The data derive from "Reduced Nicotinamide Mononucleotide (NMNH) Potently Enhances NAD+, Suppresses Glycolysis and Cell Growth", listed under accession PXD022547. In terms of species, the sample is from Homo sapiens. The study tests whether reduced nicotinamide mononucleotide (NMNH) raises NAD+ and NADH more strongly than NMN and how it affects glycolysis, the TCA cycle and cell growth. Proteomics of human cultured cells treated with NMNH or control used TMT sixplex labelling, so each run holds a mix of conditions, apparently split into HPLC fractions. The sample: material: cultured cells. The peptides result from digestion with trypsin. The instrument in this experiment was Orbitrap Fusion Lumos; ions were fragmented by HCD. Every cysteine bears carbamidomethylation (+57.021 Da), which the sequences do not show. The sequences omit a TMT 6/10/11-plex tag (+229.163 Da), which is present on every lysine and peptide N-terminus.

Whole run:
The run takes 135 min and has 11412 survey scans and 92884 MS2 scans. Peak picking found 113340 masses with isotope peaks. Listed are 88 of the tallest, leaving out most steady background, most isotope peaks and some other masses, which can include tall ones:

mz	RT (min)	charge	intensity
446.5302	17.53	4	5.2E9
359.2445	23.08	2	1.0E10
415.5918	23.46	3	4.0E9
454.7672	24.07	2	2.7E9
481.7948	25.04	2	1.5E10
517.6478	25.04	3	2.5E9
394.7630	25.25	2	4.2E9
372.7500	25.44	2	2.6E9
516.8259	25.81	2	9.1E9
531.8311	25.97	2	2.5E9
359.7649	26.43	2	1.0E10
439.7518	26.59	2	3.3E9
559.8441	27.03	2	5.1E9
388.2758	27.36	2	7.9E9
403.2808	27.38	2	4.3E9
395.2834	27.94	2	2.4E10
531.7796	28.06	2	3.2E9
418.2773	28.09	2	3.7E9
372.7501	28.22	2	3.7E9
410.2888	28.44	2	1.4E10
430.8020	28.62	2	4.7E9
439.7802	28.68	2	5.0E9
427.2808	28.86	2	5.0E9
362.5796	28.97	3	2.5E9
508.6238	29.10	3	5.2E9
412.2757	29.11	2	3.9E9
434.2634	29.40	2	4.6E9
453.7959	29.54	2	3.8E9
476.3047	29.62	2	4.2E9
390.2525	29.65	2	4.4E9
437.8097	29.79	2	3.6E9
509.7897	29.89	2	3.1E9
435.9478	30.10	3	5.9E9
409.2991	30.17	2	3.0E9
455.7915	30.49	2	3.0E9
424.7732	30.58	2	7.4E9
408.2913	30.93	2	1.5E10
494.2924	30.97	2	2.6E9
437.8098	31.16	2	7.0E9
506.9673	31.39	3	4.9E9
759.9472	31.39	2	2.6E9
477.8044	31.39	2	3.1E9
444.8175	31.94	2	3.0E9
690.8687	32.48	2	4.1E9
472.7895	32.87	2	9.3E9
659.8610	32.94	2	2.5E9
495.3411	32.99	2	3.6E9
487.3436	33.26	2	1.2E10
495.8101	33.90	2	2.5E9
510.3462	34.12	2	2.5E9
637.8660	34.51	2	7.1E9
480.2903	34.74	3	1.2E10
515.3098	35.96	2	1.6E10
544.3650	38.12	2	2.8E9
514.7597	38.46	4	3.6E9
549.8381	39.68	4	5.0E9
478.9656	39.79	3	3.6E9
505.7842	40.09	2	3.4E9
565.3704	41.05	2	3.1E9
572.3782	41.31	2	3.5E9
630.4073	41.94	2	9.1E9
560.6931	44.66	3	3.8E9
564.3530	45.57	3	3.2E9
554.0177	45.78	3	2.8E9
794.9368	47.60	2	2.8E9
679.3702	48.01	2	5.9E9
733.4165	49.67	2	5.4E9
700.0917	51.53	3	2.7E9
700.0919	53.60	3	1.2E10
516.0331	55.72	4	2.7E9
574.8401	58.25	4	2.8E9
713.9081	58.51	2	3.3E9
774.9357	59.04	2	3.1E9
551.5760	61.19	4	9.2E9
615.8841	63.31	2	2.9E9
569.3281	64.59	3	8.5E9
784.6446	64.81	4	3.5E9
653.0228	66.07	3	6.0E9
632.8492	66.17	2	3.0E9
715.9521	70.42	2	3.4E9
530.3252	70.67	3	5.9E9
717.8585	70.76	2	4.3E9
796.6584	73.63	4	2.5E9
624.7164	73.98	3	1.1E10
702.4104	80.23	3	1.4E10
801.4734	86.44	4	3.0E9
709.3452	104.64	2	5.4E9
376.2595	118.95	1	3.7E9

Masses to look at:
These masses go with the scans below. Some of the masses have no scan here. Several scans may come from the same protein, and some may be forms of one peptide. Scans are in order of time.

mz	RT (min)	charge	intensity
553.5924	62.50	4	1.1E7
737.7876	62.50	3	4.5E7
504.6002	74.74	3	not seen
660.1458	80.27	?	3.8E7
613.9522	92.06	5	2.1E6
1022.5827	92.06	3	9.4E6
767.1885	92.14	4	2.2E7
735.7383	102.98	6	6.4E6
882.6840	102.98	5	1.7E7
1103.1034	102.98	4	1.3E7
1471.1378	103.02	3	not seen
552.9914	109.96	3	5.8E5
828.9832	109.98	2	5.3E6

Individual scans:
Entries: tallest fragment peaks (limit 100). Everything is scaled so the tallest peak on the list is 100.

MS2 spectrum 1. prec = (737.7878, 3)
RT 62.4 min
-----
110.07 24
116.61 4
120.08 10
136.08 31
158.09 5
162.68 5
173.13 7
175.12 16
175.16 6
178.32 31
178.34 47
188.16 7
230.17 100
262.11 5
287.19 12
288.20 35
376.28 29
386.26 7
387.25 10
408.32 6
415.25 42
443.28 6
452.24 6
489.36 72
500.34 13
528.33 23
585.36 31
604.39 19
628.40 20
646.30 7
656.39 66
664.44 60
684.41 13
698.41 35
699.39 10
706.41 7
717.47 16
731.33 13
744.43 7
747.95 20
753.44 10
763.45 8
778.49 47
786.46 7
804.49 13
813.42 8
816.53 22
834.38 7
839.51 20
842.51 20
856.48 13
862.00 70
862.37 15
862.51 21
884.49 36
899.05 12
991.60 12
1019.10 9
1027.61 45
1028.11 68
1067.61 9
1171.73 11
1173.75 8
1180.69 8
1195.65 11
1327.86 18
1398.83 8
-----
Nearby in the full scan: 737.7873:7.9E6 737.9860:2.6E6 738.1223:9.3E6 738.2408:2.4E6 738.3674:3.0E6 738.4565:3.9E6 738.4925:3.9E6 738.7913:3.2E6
Assigned peaks: 376.28 (y1); 489.36 (y2); 604.39 (y3); 717.47 (y4); 816.53 (y5); 1327.86 (y8); 664.44 (y8++); 778.49 (y10++); 842.51 (y12++); 899.05 (y13++); 287.19 (b1); 415.25 (b2); 528.33 (b3); 585.36 (b4); 656.39 (b5); 753.44 (b6); 884.49 (b7); 698.41 (b10++); 747.95 (b11++); 804.49 (b12++); 862.00 (b13++); 387.25 (a2); 500.34 (a3); 628.40 (a5); 856.48 (a7); 839.51 (internal PGKVID); 230.17 (intact tag)
Ranking: {"GQIGAPMPGKVIDIK": "99%"}
Protein: Pyruvate carboxylase, mitochondrial (PC, P11498)

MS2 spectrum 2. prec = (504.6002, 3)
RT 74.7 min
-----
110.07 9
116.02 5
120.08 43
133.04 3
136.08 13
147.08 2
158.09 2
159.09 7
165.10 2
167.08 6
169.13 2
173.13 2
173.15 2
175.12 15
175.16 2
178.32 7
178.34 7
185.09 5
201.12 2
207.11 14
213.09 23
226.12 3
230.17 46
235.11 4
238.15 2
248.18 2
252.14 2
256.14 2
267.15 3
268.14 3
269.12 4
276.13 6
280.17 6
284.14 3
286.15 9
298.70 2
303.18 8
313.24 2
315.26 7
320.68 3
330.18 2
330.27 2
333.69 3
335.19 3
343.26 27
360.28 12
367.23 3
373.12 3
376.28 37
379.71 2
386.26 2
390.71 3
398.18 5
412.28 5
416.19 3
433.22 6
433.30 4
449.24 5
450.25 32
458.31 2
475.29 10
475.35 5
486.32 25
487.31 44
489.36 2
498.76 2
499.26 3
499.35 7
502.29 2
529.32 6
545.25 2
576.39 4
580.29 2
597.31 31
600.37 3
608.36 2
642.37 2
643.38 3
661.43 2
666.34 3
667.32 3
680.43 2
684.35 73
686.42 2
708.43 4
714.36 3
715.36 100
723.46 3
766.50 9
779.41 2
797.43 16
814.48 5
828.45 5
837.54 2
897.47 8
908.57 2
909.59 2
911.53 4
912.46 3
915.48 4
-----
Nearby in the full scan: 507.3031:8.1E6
Assigned peaks: 175.12 (y1); 303.18 (y2); 450.25 (y3); 597.31 (y4); 684.35 (y5); 797.43 (y6); 912.46 (y7); 343.26 (b1); 715.36 (b4); 828.45 (b5); 915.48 (b6); 158.09 (y1-NH3); 286.15 (y2-NH3); 433.22 (y3-NH3); 580.29 (y4-NH3); 666.34 (y5-H2O); 667.32 (y5-NH3); 779.41 (y6-H2O); 897.47 (b6-H2O); 315.26 (a1); 475.29 (a2); 173.13 (internal IS-CO); 185.09 (internal PD-CO); 201.12 (internal IS); 207.11 (internal SF-CO); 213.09 (internal PD); 235.11 (internal SF); 276.13 (internal FQ); 373.12 (internal CPD); 120.08 (immonium F); 133.04 (immonium C(cam)); 230.17 (intact tag)
Ranking: {"LCPDISFFQR": "99%"}
Protein: TBC1 domain family member 13 (TBC1D13, Q9NVG8)

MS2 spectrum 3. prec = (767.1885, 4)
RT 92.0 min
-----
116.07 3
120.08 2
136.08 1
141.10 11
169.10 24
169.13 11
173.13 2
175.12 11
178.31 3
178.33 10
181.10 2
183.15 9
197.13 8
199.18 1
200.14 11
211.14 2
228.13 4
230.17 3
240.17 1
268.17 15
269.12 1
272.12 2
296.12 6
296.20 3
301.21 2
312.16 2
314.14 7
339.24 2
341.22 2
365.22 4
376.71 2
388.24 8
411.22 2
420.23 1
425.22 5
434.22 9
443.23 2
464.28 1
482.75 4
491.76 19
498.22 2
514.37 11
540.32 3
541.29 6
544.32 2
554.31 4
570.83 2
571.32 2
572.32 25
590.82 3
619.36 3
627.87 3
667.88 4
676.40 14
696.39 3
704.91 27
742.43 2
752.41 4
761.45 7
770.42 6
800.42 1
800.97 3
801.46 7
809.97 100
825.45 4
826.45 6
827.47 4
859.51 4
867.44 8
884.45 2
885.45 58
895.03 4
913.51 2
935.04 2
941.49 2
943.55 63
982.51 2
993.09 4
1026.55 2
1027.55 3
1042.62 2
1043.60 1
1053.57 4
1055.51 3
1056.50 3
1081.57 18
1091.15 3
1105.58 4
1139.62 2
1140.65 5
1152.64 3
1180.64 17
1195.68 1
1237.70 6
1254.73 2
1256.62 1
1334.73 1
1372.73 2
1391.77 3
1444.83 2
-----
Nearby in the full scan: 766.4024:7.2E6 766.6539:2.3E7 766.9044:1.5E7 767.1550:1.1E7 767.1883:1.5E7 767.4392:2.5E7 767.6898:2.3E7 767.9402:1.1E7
Assigned peaks: 175.12 (y1); 514.37 (y4); 1254.73 (y11); 627.87 (y11++); 676.40 (y12++); 704.91 (y13++); 761.45 (y14++); 809.97 (y15++); 540.32 (y15+++); 859.51 (y16++); 895.03 (y17++); 943.55 (y18++); 993.09 (y19++); 1042.62 (y20++); 1091.15 (y21++); 301.21 (b1); 388.24 (b2); 572.32 (b4); 770.42 (b6); 885.45 (b7); 982.51 (b8); 1081.57 (b9); 1180.64 (b10); 1043.60 (y9-NH3); 1140.65 (y10-NH3); 570.83 (y10-NH3++); 1237.70 (y11-NH3); 619.36 (y11-NH3++); 667.88 (y12-NH3++); 1391.77 (y13-NH3); 696.39 (y13-NH3++); 800.97 (y15-H2O++); 801.46 (y15-NH3++); 935.04 (y18-NH3++); 554.31 (b4-H2O); 752.41 (b6-H2O); 867.44 (b7-H2O); 544.32 (a4); 742.43 (a6); 1152.64 (a10); 141.10 (internal PA-CO); 169.10 (internal PA); 169.13 (internal PV-CO); 183.15 (internal PI-CO); 197.13 (internal PV); 211.14 (internal PI); 268.17 (internal VPA); 272.12 (internal SPS); 296.12 (internal PTD-H2O); 296.20 (internal PVV); 312.16 (internal DPV); 314.14 (internal PTD); 365.22 (internal PAVP); 411.22 (internal DPVV); 464.28 (internal PVVPA); 498.22 (internal PSPTD); 120.08 (immonium F); 230.17 (intact tag)
Ranking: {"ASPSPTDPVVPAVPIGPPPAGFRDILLR": "99%"}
Protein: Pyruvate carboxylase, mitochondrial (PC, P11498)

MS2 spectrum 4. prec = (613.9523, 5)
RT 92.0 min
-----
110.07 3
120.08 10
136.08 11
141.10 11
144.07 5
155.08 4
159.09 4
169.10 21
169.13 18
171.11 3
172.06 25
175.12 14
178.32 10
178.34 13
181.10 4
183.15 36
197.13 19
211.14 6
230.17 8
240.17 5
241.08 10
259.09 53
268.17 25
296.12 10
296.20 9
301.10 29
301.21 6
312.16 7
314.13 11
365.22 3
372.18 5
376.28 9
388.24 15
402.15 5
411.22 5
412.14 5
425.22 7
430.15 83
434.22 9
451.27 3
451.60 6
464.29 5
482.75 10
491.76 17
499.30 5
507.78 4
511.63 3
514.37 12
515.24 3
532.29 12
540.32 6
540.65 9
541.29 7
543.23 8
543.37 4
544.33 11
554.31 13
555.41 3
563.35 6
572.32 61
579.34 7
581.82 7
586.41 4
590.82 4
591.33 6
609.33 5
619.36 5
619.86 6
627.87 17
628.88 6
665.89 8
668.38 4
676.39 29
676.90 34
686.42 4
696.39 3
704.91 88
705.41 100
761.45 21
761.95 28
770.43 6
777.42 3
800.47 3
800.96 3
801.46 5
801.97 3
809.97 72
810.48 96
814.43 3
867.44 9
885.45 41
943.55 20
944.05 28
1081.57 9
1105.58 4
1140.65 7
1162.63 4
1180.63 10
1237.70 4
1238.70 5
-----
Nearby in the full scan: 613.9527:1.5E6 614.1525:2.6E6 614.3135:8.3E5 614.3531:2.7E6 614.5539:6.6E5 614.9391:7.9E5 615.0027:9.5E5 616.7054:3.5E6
Same neutral mass as scan 3, at another charge and at about the same time. Shared peaks include scan 3's y4, y11++, y12++, y13++, y14++, y15++, y15+++ and y18++.
Assigned peaks: 175.12 (y1); 514.37 (y4); 579.34 (y10++); 627.87 (y11++); 676.39 (y12++); 451.27 (y12+++); 704.91 (y13++); 761.45 (y14++); 809.97 (y15++); 540.32 (y15+++); 943.55 (y18++); 301.21 (b1); 388.24 (b2); 572.32 (b4); 770.43 (b6); 885.45 (b7); 1081.57 (b9); 1180.63 (b10); 1140.65 (y10-NH3); 1237.70 (y11-NH3); 619.36 (y11-NH3++); 696.39 (y13-NH3++); 801.46 (y15-NH3++); 1238.70 (y24-H2O++); 554.31 (b4-H2O); 867.44 (b7-H2O); 1162.63 (b10-H2O); 544.33 (a4); 268.17 (internal VPA); 296.12 (internal PTD-H2O); 296.20 (internal PVV); 312.16 (internal DPV); 314.13 (internal PTD); 365.22 (internal PAVP); 411.22 (internal DPVV); 464.29 (internal PVVPA); 532.29 (internal FRDI); 563.35 (internal PVVPAV); 609.33 (internal PTDPVV); 120.08 (immonium F); 230.17 (intact tag); 540.65 (y15+++ iso1); 619.86 (y11-NH3++ iso1); 676.90 (y12++ iso1); 705.41 (y13++ iso1); 761.95 (y14++ iso1); 810.48 (y15++ iso1); 944.05 (y18++ iso1)
Ranking: {"ASPSPTDPVVPAVPIGPPPAGFRDILLR": "99%"}
Protein: Pyruvate carboxylase, mitochondrial (PC, P11498)

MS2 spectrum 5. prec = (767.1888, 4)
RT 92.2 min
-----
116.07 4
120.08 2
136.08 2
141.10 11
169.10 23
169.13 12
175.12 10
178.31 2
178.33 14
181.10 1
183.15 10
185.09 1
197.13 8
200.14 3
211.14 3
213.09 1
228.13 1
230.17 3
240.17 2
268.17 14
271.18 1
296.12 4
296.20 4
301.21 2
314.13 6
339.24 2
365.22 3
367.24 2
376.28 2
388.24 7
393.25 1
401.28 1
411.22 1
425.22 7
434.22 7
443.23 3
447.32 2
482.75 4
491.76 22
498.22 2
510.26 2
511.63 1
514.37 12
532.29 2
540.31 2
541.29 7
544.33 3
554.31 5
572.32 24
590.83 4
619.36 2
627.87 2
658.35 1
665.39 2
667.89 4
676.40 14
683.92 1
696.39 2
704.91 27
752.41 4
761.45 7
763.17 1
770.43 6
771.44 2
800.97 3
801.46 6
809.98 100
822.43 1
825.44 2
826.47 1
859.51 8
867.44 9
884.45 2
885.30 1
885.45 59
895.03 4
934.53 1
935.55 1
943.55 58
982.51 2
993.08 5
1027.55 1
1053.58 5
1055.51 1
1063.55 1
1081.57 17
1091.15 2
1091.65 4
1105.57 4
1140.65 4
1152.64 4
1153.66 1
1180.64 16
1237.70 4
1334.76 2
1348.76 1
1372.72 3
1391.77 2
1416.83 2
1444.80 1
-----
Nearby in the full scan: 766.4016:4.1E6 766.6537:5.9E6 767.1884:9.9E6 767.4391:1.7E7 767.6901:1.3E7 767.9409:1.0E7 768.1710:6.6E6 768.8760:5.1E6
The same neutral mass as scan 4, in a different charge state and at about the same time. The peaks in common include scan 4's y4, y11++, y12++, y13++, y14++, y15++, y15+++ and y18++.
Assigned peaks: 175.12 (y1); 401.28 (y3); 514.37 (y4); 393.25 (y6++); 627.87 (y11++); 676.40 (y12++); 704.91 (y13++); 761.45 (y14++); 809.98 (y15++); 540.31 (y15+++); 859.51 (y16++); 895.03 (y17++); 943.55 (y18++); 993.08 (y19++); 1091.15 (y21++); 301.21 (b1); 388.24 (b2); 572.32 (b4); 770.43 (b6); 885.45 (b7); 982.51 (b8); 1081.57 (b9); 1180.64 (b10); 271.18 (y2-NH3); 1140.65 (y10-NH3); 1237.70 (y11-NH3); 619.36 (y11-NH3++); 1334.76 (y12-NH3); 667.89 (y12-NH3++); 1391.77 (y13-NH3); 696.39 (y13-NH3++); 800.97 (y15-H2O++); 801.46 (y15-NH3++); 554.31 (b4-H2O); 752.41 (b6-H2O); 867.44 (b7-H2O); 1063.55 (b9-H2O); 544.33 (a4); 1053.58 (a9); 1152.64 (a10); 141.10 (internal PA-CO); 169.10 (internal PA); 169.13 (internal PV-CO); 183.15 (internal PI-CO); 185.09 (internal SP); 197.13 (internal PV); 211.14 (internal PI); 213.09 (internal DP); 268.17 (internal VPA); 296.12 (internal PTD-H2O); 296.20 (internal PVV); 314.13 (internal PTD); 365.22 (internal PAVP); 367.24 (internal VVPA); 498.22 (internal PSPTD); 510.26 (internal PTDPV); 532.29 (internal FRDI); 120.08 (immonium F); 230.17 (intact tag); 1091.65 (y21++ iso1)
Ranking: {"ASPSPTDPVVPAVPIGPPPAGFRDILLR": "99%"}
Protein: Pyruvate carboxylase, mitochondrial (PC, P11498)

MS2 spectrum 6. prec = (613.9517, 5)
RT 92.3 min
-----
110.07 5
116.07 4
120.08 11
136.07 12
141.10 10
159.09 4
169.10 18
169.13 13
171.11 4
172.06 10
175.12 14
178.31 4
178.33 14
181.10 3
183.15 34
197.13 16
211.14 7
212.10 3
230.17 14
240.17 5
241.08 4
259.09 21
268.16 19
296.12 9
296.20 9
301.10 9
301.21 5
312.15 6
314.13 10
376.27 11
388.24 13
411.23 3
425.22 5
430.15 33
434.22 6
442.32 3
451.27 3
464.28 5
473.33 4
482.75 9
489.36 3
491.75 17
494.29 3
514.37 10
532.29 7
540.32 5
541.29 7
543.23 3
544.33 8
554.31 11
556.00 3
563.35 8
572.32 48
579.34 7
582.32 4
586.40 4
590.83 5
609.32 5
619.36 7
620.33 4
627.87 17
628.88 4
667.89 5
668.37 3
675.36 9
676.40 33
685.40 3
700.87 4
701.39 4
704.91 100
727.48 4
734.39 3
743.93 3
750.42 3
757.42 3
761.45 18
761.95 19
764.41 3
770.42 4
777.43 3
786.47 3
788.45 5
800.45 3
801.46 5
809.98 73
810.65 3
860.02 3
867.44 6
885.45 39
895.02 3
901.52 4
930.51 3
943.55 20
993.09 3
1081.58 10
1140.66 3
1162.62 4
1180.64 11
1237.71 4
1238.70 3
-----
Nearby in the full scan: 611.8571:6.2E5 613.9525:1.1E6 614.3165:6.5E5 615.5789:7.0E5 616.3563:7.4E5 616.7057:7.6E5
The same neutral mass as scan 3, at another charge and at about the same time. Shared peaks include that scan's y11++, y12++, y13++, y14++, y15++, y15+++, y18++ and y19++.
Assigned peaks: 175.12 (y1); 514.37 (y4); 579.34 (y10++); 627.87 (y11++); 676.40 (y12++); 451.27 (y12+++); 704.91 (y13++); 761.45 (y14++); 809.98 (y15++); 540.32 (y15+++); 943.55 (y18++); 993.09 (y19++); 301.21 (b1); 388.24 (b2); 572.32 (b4); 770.42 (b6); 885.45 (b7); 1081.58 (b9); 1180.64 (b10); 1140.66 (y10-NH3); 1237.71 (y11-NH3); 619.36 (y11-NH3++); 667.89 (y12-NH3++); 801.46 (y15-NH3++); 1238.70 (y24-H2O++); 554.31 (b4-H2O); 867.44 (b7-H2O); 1162.62 (b10-H2O); 544.33 (a4); 141.10 (internal PA-CO); 169.10 (internal PA); 169.13 (internal PV-CO); 171.11 (internal AV); 183.15 (internal PI-CO); 197.13 (internal PV); 211.14 (internal PI); 268.16 (internal VPA); 296.12 (internal PTD-H2O); 296.20 (internal PVV); 312.15 (internal DPV); 314.13 (internal PTD); 532.29 (internal FRDI); 563.35 (internal PVVPAV); 609.32 (internal PTDPVV); 120.08 (immonium F); 230.17 (intact tag); 761.95 (y14++ iso1)
Ranking: {"ASPSPTDPVVPAVPIGPPPAGFRDILLR": "99%"}
Protein: Pyruvate carboxylase, mitochondrial (PC, P11498)

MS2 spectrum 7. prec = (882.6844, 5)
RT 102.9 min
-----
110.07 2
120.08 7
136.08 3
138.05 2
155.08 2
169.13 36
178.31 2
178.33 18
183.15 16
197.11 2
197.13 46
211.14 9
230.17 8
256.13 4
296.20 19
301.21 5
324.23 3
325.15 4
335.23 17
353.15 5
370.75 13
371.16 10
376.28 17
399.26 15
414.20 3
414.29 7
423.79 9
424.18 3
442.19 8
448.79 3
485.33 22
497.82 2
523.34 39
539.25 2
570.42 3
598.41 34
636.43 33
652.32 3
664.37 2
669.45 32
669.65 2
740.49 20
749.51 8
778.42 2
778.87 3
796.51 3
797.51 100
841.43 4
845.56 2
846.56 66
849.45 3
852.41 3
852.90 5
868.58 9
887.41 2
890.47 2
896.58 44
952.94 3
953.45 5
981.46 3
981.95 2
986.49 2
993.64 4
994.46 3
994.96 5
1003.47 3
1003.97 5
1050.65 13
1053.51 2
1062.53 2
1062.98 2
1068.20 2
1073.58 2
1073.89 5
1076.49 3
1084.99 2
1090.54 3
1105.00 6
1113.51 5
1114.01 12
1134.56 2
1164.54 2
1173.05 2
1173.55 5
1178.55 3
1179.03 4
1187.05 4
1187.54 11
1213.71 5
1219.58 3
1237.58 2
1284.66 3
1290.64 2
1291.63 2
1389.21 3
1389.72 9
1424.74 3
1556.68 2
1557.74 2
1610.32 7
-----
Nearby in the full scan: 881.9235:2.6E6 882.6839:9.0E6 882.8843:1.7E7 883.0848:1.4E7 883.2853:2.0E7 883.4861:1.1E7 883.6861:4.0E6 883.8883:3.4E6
Assigned peaks: 376.28 (y1); 523.34 (y2); 636.43 (y3); 749.51 (y4); 846.56 (y5); 423.79 (y5++); 1050.65 (y7); 1213.71 (y8); 1424.74 (y23++); 301.21 (b1); 414.29 (b2); 485.33 (b3); 598.41 (b4); 669.45 (b5); 740.49 (b6); 797.51 (b7); 896.58 (b8); 993.64 (b9); 570.42 (a4); 868.58 (a8); 155.08 (internal PG); 169.13 (internal VP-CO); 183.15 (internal PI-CO); 197.13 (internal VP); 211.14 (internal PI); 256.13 (internal PGT); 296.20 (internal VPV); 324.23 (internal PII); 371.16 (internal PGTD); 442.19 (internal PGTDA); 539.25 (internal PGTDAP); 110.07 (immonium H); 120.08 (immonium F); 136.08 (immonium Y); 230.17 (intact tag)
Ranking: {"AIAIAAGVPVVPGTDAPITSLHEAHEFSNTYGFPIIFK": "90%"}
Protein: Pyruvate carboxylase, mitochondrial (PC, P11498)

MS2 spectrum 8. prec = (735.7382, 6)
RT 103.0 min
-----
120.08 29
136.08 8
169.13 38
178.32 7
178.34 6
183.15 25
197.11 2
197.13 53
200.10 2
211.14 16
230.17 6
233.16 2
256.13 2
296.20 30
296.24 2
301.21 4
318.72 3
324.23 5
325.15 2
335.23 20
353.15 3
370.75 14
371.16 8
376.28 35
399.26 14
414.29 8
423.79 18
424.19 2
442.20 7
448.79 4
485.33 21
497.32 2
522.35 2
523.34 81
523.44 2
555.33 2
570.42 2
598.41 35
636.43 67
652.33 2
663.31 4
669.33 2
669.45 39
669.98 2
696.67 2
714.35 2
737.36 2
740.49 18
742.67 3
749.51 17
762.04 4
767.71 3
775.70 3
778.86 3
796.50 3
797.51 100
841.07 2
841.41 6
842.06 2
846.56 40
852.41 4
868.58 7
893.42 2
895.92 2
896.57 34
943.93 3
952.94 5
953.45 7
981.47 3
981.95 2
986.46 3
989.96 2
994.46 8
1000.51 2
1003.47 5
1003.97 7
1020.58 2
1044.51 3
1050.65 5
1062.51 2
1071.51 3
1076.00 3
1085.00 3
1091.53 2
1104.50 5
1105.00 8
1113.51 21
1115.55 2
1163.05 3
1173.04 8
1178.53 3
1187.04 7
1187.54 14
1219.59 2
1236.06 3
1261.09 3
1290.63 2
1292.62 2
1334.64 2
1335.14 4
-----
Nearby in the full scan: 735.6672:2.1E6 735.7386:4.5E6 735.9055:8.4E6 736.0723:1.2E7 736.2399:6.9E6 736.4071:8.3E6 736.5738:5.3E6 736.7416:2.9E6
The same neutral mass as scan 7, at another charge and at about the same time. Recurring here: that scan's b8, y1, y2, y3, y4, y5, y5++ and y7.
Assigned peaks: 376.28 (y1); 523.34 (y2); 636.43 (y3); 318.72 (y3++); 749.51 (y4); 846.56 (y5); 423.79 (y5++); 497.32 (y6++); 1050.65 (y7); 301.21 (b1); 414.29 (b2); 485.33 (b3); 598.41 (b4); 669.45 (b5); 740.49 (b6); 797.51 (b7); 896.57 (b8); 570.42 (a4); 868.58 (a8); 169.13 (internal VP-CO); 183.15 (internal PI-CO); 197.13 (internal VP); 200.10 (internal AAG); 211.14 (internal PI); 256.13 (internal PGT); 296.20 (internal VPV); 324.23 (internal PII); 371.16 (internal PGTD); 442.20 (internal PGTDA); 120.08 (immonium F); 136.08 (immonium Y); 230.17 (intact tag)
Ranking: {"AIAIAAGVPVVPGTDAPITSLHEAHEFSNTYGFPIIFK": "90%"}
Protein: Pyruvate carboxylase, mitochondrial (PC, P11498)

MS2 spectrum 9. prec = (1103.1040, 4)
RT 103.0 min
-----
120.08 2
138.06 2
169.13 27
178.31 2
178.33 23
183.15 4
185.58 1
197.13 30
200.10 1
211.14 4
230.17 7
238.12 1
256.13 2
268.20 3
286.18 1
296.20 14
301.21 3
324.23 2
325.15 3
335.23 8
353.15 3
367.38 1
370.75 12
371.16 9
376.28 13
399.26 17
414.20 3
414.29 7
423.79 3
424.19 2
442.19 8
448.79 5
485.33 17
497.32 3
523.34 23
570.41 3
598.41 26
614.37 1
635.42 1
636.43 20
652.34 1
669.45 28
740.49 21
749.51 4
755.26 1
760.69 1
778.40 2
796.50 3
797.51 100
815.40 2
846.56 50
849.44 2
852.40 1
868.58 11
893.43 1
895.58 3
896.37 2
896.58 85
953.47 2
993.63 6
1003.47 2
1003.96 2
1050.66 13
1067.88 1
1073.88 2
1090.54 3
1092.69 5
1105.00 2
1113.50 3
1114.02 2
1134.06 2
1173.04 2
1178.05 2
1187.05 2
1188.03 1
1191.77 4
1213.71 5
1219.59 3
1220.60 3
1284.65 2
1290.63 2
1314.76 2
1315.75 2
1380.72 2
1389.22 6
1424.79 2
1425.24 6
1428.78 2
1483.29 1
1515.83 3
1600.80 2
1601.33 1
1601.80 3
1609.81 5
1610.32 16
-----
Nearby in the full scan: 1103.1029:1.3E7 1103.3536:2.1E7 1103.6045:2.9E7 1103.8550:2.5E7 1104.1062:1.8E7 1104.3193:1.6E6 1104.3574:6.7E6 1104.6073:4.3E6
The same neutral mass as scan 7, at another charge and at about the same time. The peaks in common include that scan's y1, y2, y3, y4, y5, y5++, y7 and y8.
Assigned peaks: 376.28 (y1); 523.34 (y2); 636.43 (y3); 749.51 (y4); 846.56 (y5); 423.79 (y5++); 497.32 (y6++); 1050.66 (y7); 1213.71 (y8); 1314.76 (y9); 1389.22 (y22++); 1609.81 (y27++); 301.21 (b1); 414.29 (b2); 485.33 (b3); 598.41 (b4); 669.45 (b5); 740.49 (b6); 797.51 (b7); 896.58 (b8); 993.63 (b9); 1092.69 (b10); 1191.77 (b11); 1380.72 (y22-NH3++); 1600.80 (y27-H2O++); 570.41 (a4); 868.58 (a8); 169.13 (internal VP-CO); 183.15 (internal PI-CO); 197.13 (internal VP); 200.10 (internal AAG); 211.14 (internal PI); 256.13 (internal PGT); 296.20 (internal VPV); 324.23 (internal PII); 371.16 (internal PGTD); 442.19 (internal PGTDA); 120.08 (immonium F); 230.17 (intact tag); 1315.75 (y9 iso1); 1610.32 (y27++ iso1)
Ranking: {"AIAIAAGVPVVPGTDAPITSLHEAHEFSNTYGFPIIFK": "99%"}
Protein: Pyruvate carboxylase, mitochondrial (PC, P11498)

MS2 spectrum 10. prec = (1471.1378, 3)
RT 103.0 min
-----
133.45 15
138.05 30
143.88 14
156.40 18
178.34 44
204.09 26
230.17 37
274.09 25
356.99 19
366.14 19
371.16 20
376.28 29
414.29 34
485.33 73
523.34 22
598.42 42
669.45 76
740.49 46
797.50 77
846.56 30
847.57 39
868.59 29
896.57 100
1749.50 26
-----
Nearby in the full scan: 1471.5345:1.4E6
Assigned peaks: 376.28 (y1); 523.34 (y2); 846.56 (y5); 414.29 (b2); 485.33 (b3); 598.42 (b4); 669.45 (b5); 740.49 (b6); 797.50 (b7); 896.57 (b8); 868.59 (a8); 371.16 (internal PGTD); 230.17 (intact tag); 847.57 (y5 iso1)
Ranking: {"AIAIAAGVPVVPGTDAPITSLHEAHEFSNTYGFPIIFK picked at isotope +2": "90%"}
Protein: Pyruvate carboxylase, mitochondrial (PC, P11498)

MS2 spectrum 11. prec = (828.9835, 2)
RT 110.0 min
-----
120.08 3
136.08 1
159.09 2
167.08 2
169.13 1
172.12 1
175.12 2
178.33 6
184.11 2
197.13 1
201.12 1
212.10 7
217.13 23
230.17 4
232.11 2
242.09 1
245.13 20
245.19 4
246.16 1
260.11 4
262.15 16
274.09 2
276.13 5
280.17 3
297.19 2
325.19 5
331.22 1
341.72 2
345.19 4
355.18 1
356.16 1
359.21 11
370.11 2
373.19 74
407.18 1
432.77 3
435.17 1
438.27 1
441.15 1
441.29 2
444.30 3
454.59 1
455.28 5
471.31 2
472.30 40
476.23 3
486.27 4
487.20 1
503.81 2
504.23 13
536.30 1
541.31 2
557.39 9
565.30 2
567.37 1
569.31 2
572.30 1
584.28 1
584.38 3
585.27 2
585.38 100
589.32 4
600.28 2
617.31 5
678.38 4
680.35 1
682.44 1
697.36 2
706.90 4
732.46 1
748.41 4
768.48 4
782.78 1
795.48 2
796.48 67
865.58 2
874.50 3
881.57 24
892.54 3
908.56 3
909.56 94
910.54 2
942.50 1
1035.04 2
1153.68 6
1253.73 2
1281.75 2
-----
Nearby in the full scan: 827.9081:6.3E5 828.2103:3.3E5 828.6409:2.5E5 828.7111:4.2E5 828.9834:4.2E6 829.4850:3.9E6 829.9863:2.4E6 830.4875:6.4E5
Assigned peaks: 245.19 (y2); 748.41 (y6); 359.21 (b1); 472.30 (b2); 585.38 (b3); 682.44 (b4); 796.48 (b5); 909.56 (b6); 1153.68 (b8); 1281.75 (b9); 486.27 (y4-H2O); 567.37 (b3-H2O); 892.54 (b6-NH3); 331.22 (a1); 444.30 (a2); 557.39 (a3); 768.48 (a5); 881.57 (a6); 184.11 (internal PN-CO); 212.10 (internal PN); 217.13 (internal PF-CO); 232.11 (internal QM-CO); 245.13 (internal PF); 260.11 (internal QM); 276.13 (internal FQ); 325.19 (internal IPN); 373.19 (internal PFQ); 504.23 (internal PFQM); 569.31 (internal PNIPF); 617.31 (internal PFQML); 697.36 (internal PNIPFQ); 120.08 (immonium F); 230.17 (intact tag)
Ranking: {"ELIPNIPFQMLL": "99%"}
Protein: Pyruvate carboxylase, mitochondrial (PC, P11498)

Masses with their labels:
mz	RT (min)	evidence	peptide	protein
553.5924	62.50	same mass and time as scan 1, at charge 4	GQIGAPMPGKVIDIK	PC
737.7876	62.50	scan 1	GQIGAPMPGKVIDIK	PC
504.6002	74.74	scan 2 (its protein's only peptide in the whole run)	LCPDISFFQR	TBC1D13 (rests on one peptide)
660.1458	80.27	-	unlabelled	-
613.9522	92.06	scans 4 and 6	ASPSPTDPVVPAVPIGPPPAGFRDILLR	PC
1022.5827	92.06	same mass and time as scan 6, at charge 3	ASPSPTDPVVPAVPIGPPPAGFRDILLR	PC
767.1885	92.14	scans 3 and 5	ASPSPTDPVVPAVPIGPPPAGFRDILLR	PC
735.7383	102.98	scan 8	AIAIAAGVPVVPGTDAPITSLHEAHEFSNTYGFPIIFK	PC
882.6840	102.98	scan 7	AIAIAAGVPVVPGTDAPITSLHEAHEFSNTYGFPIIFK	PC
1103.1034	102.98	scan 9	AIAIAAGVPVVPGTDAPITSLHEAHEFSNTYGFPIIFK	PC
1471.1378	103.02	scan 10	AIAIAAGVPVVPGTDAPITSLHEAHEFSNTYGFPIIFK picked at isotope +2	PC
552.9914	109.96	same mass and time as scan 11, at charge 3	ELIPNIPFQMLL	PC
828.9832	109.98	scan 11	ELIPNIPFQMLL	PC

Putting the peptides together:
- Scans 1, 3, 4, 5, 6, 7, 8, 9, 10 and 11: 4 peptides of Pyruvate carboxylase, mitochondrial (PC, P11498). These scans cover residues 157-194, 520-547, 632-643 and 1110-1124 of its 1178 residues.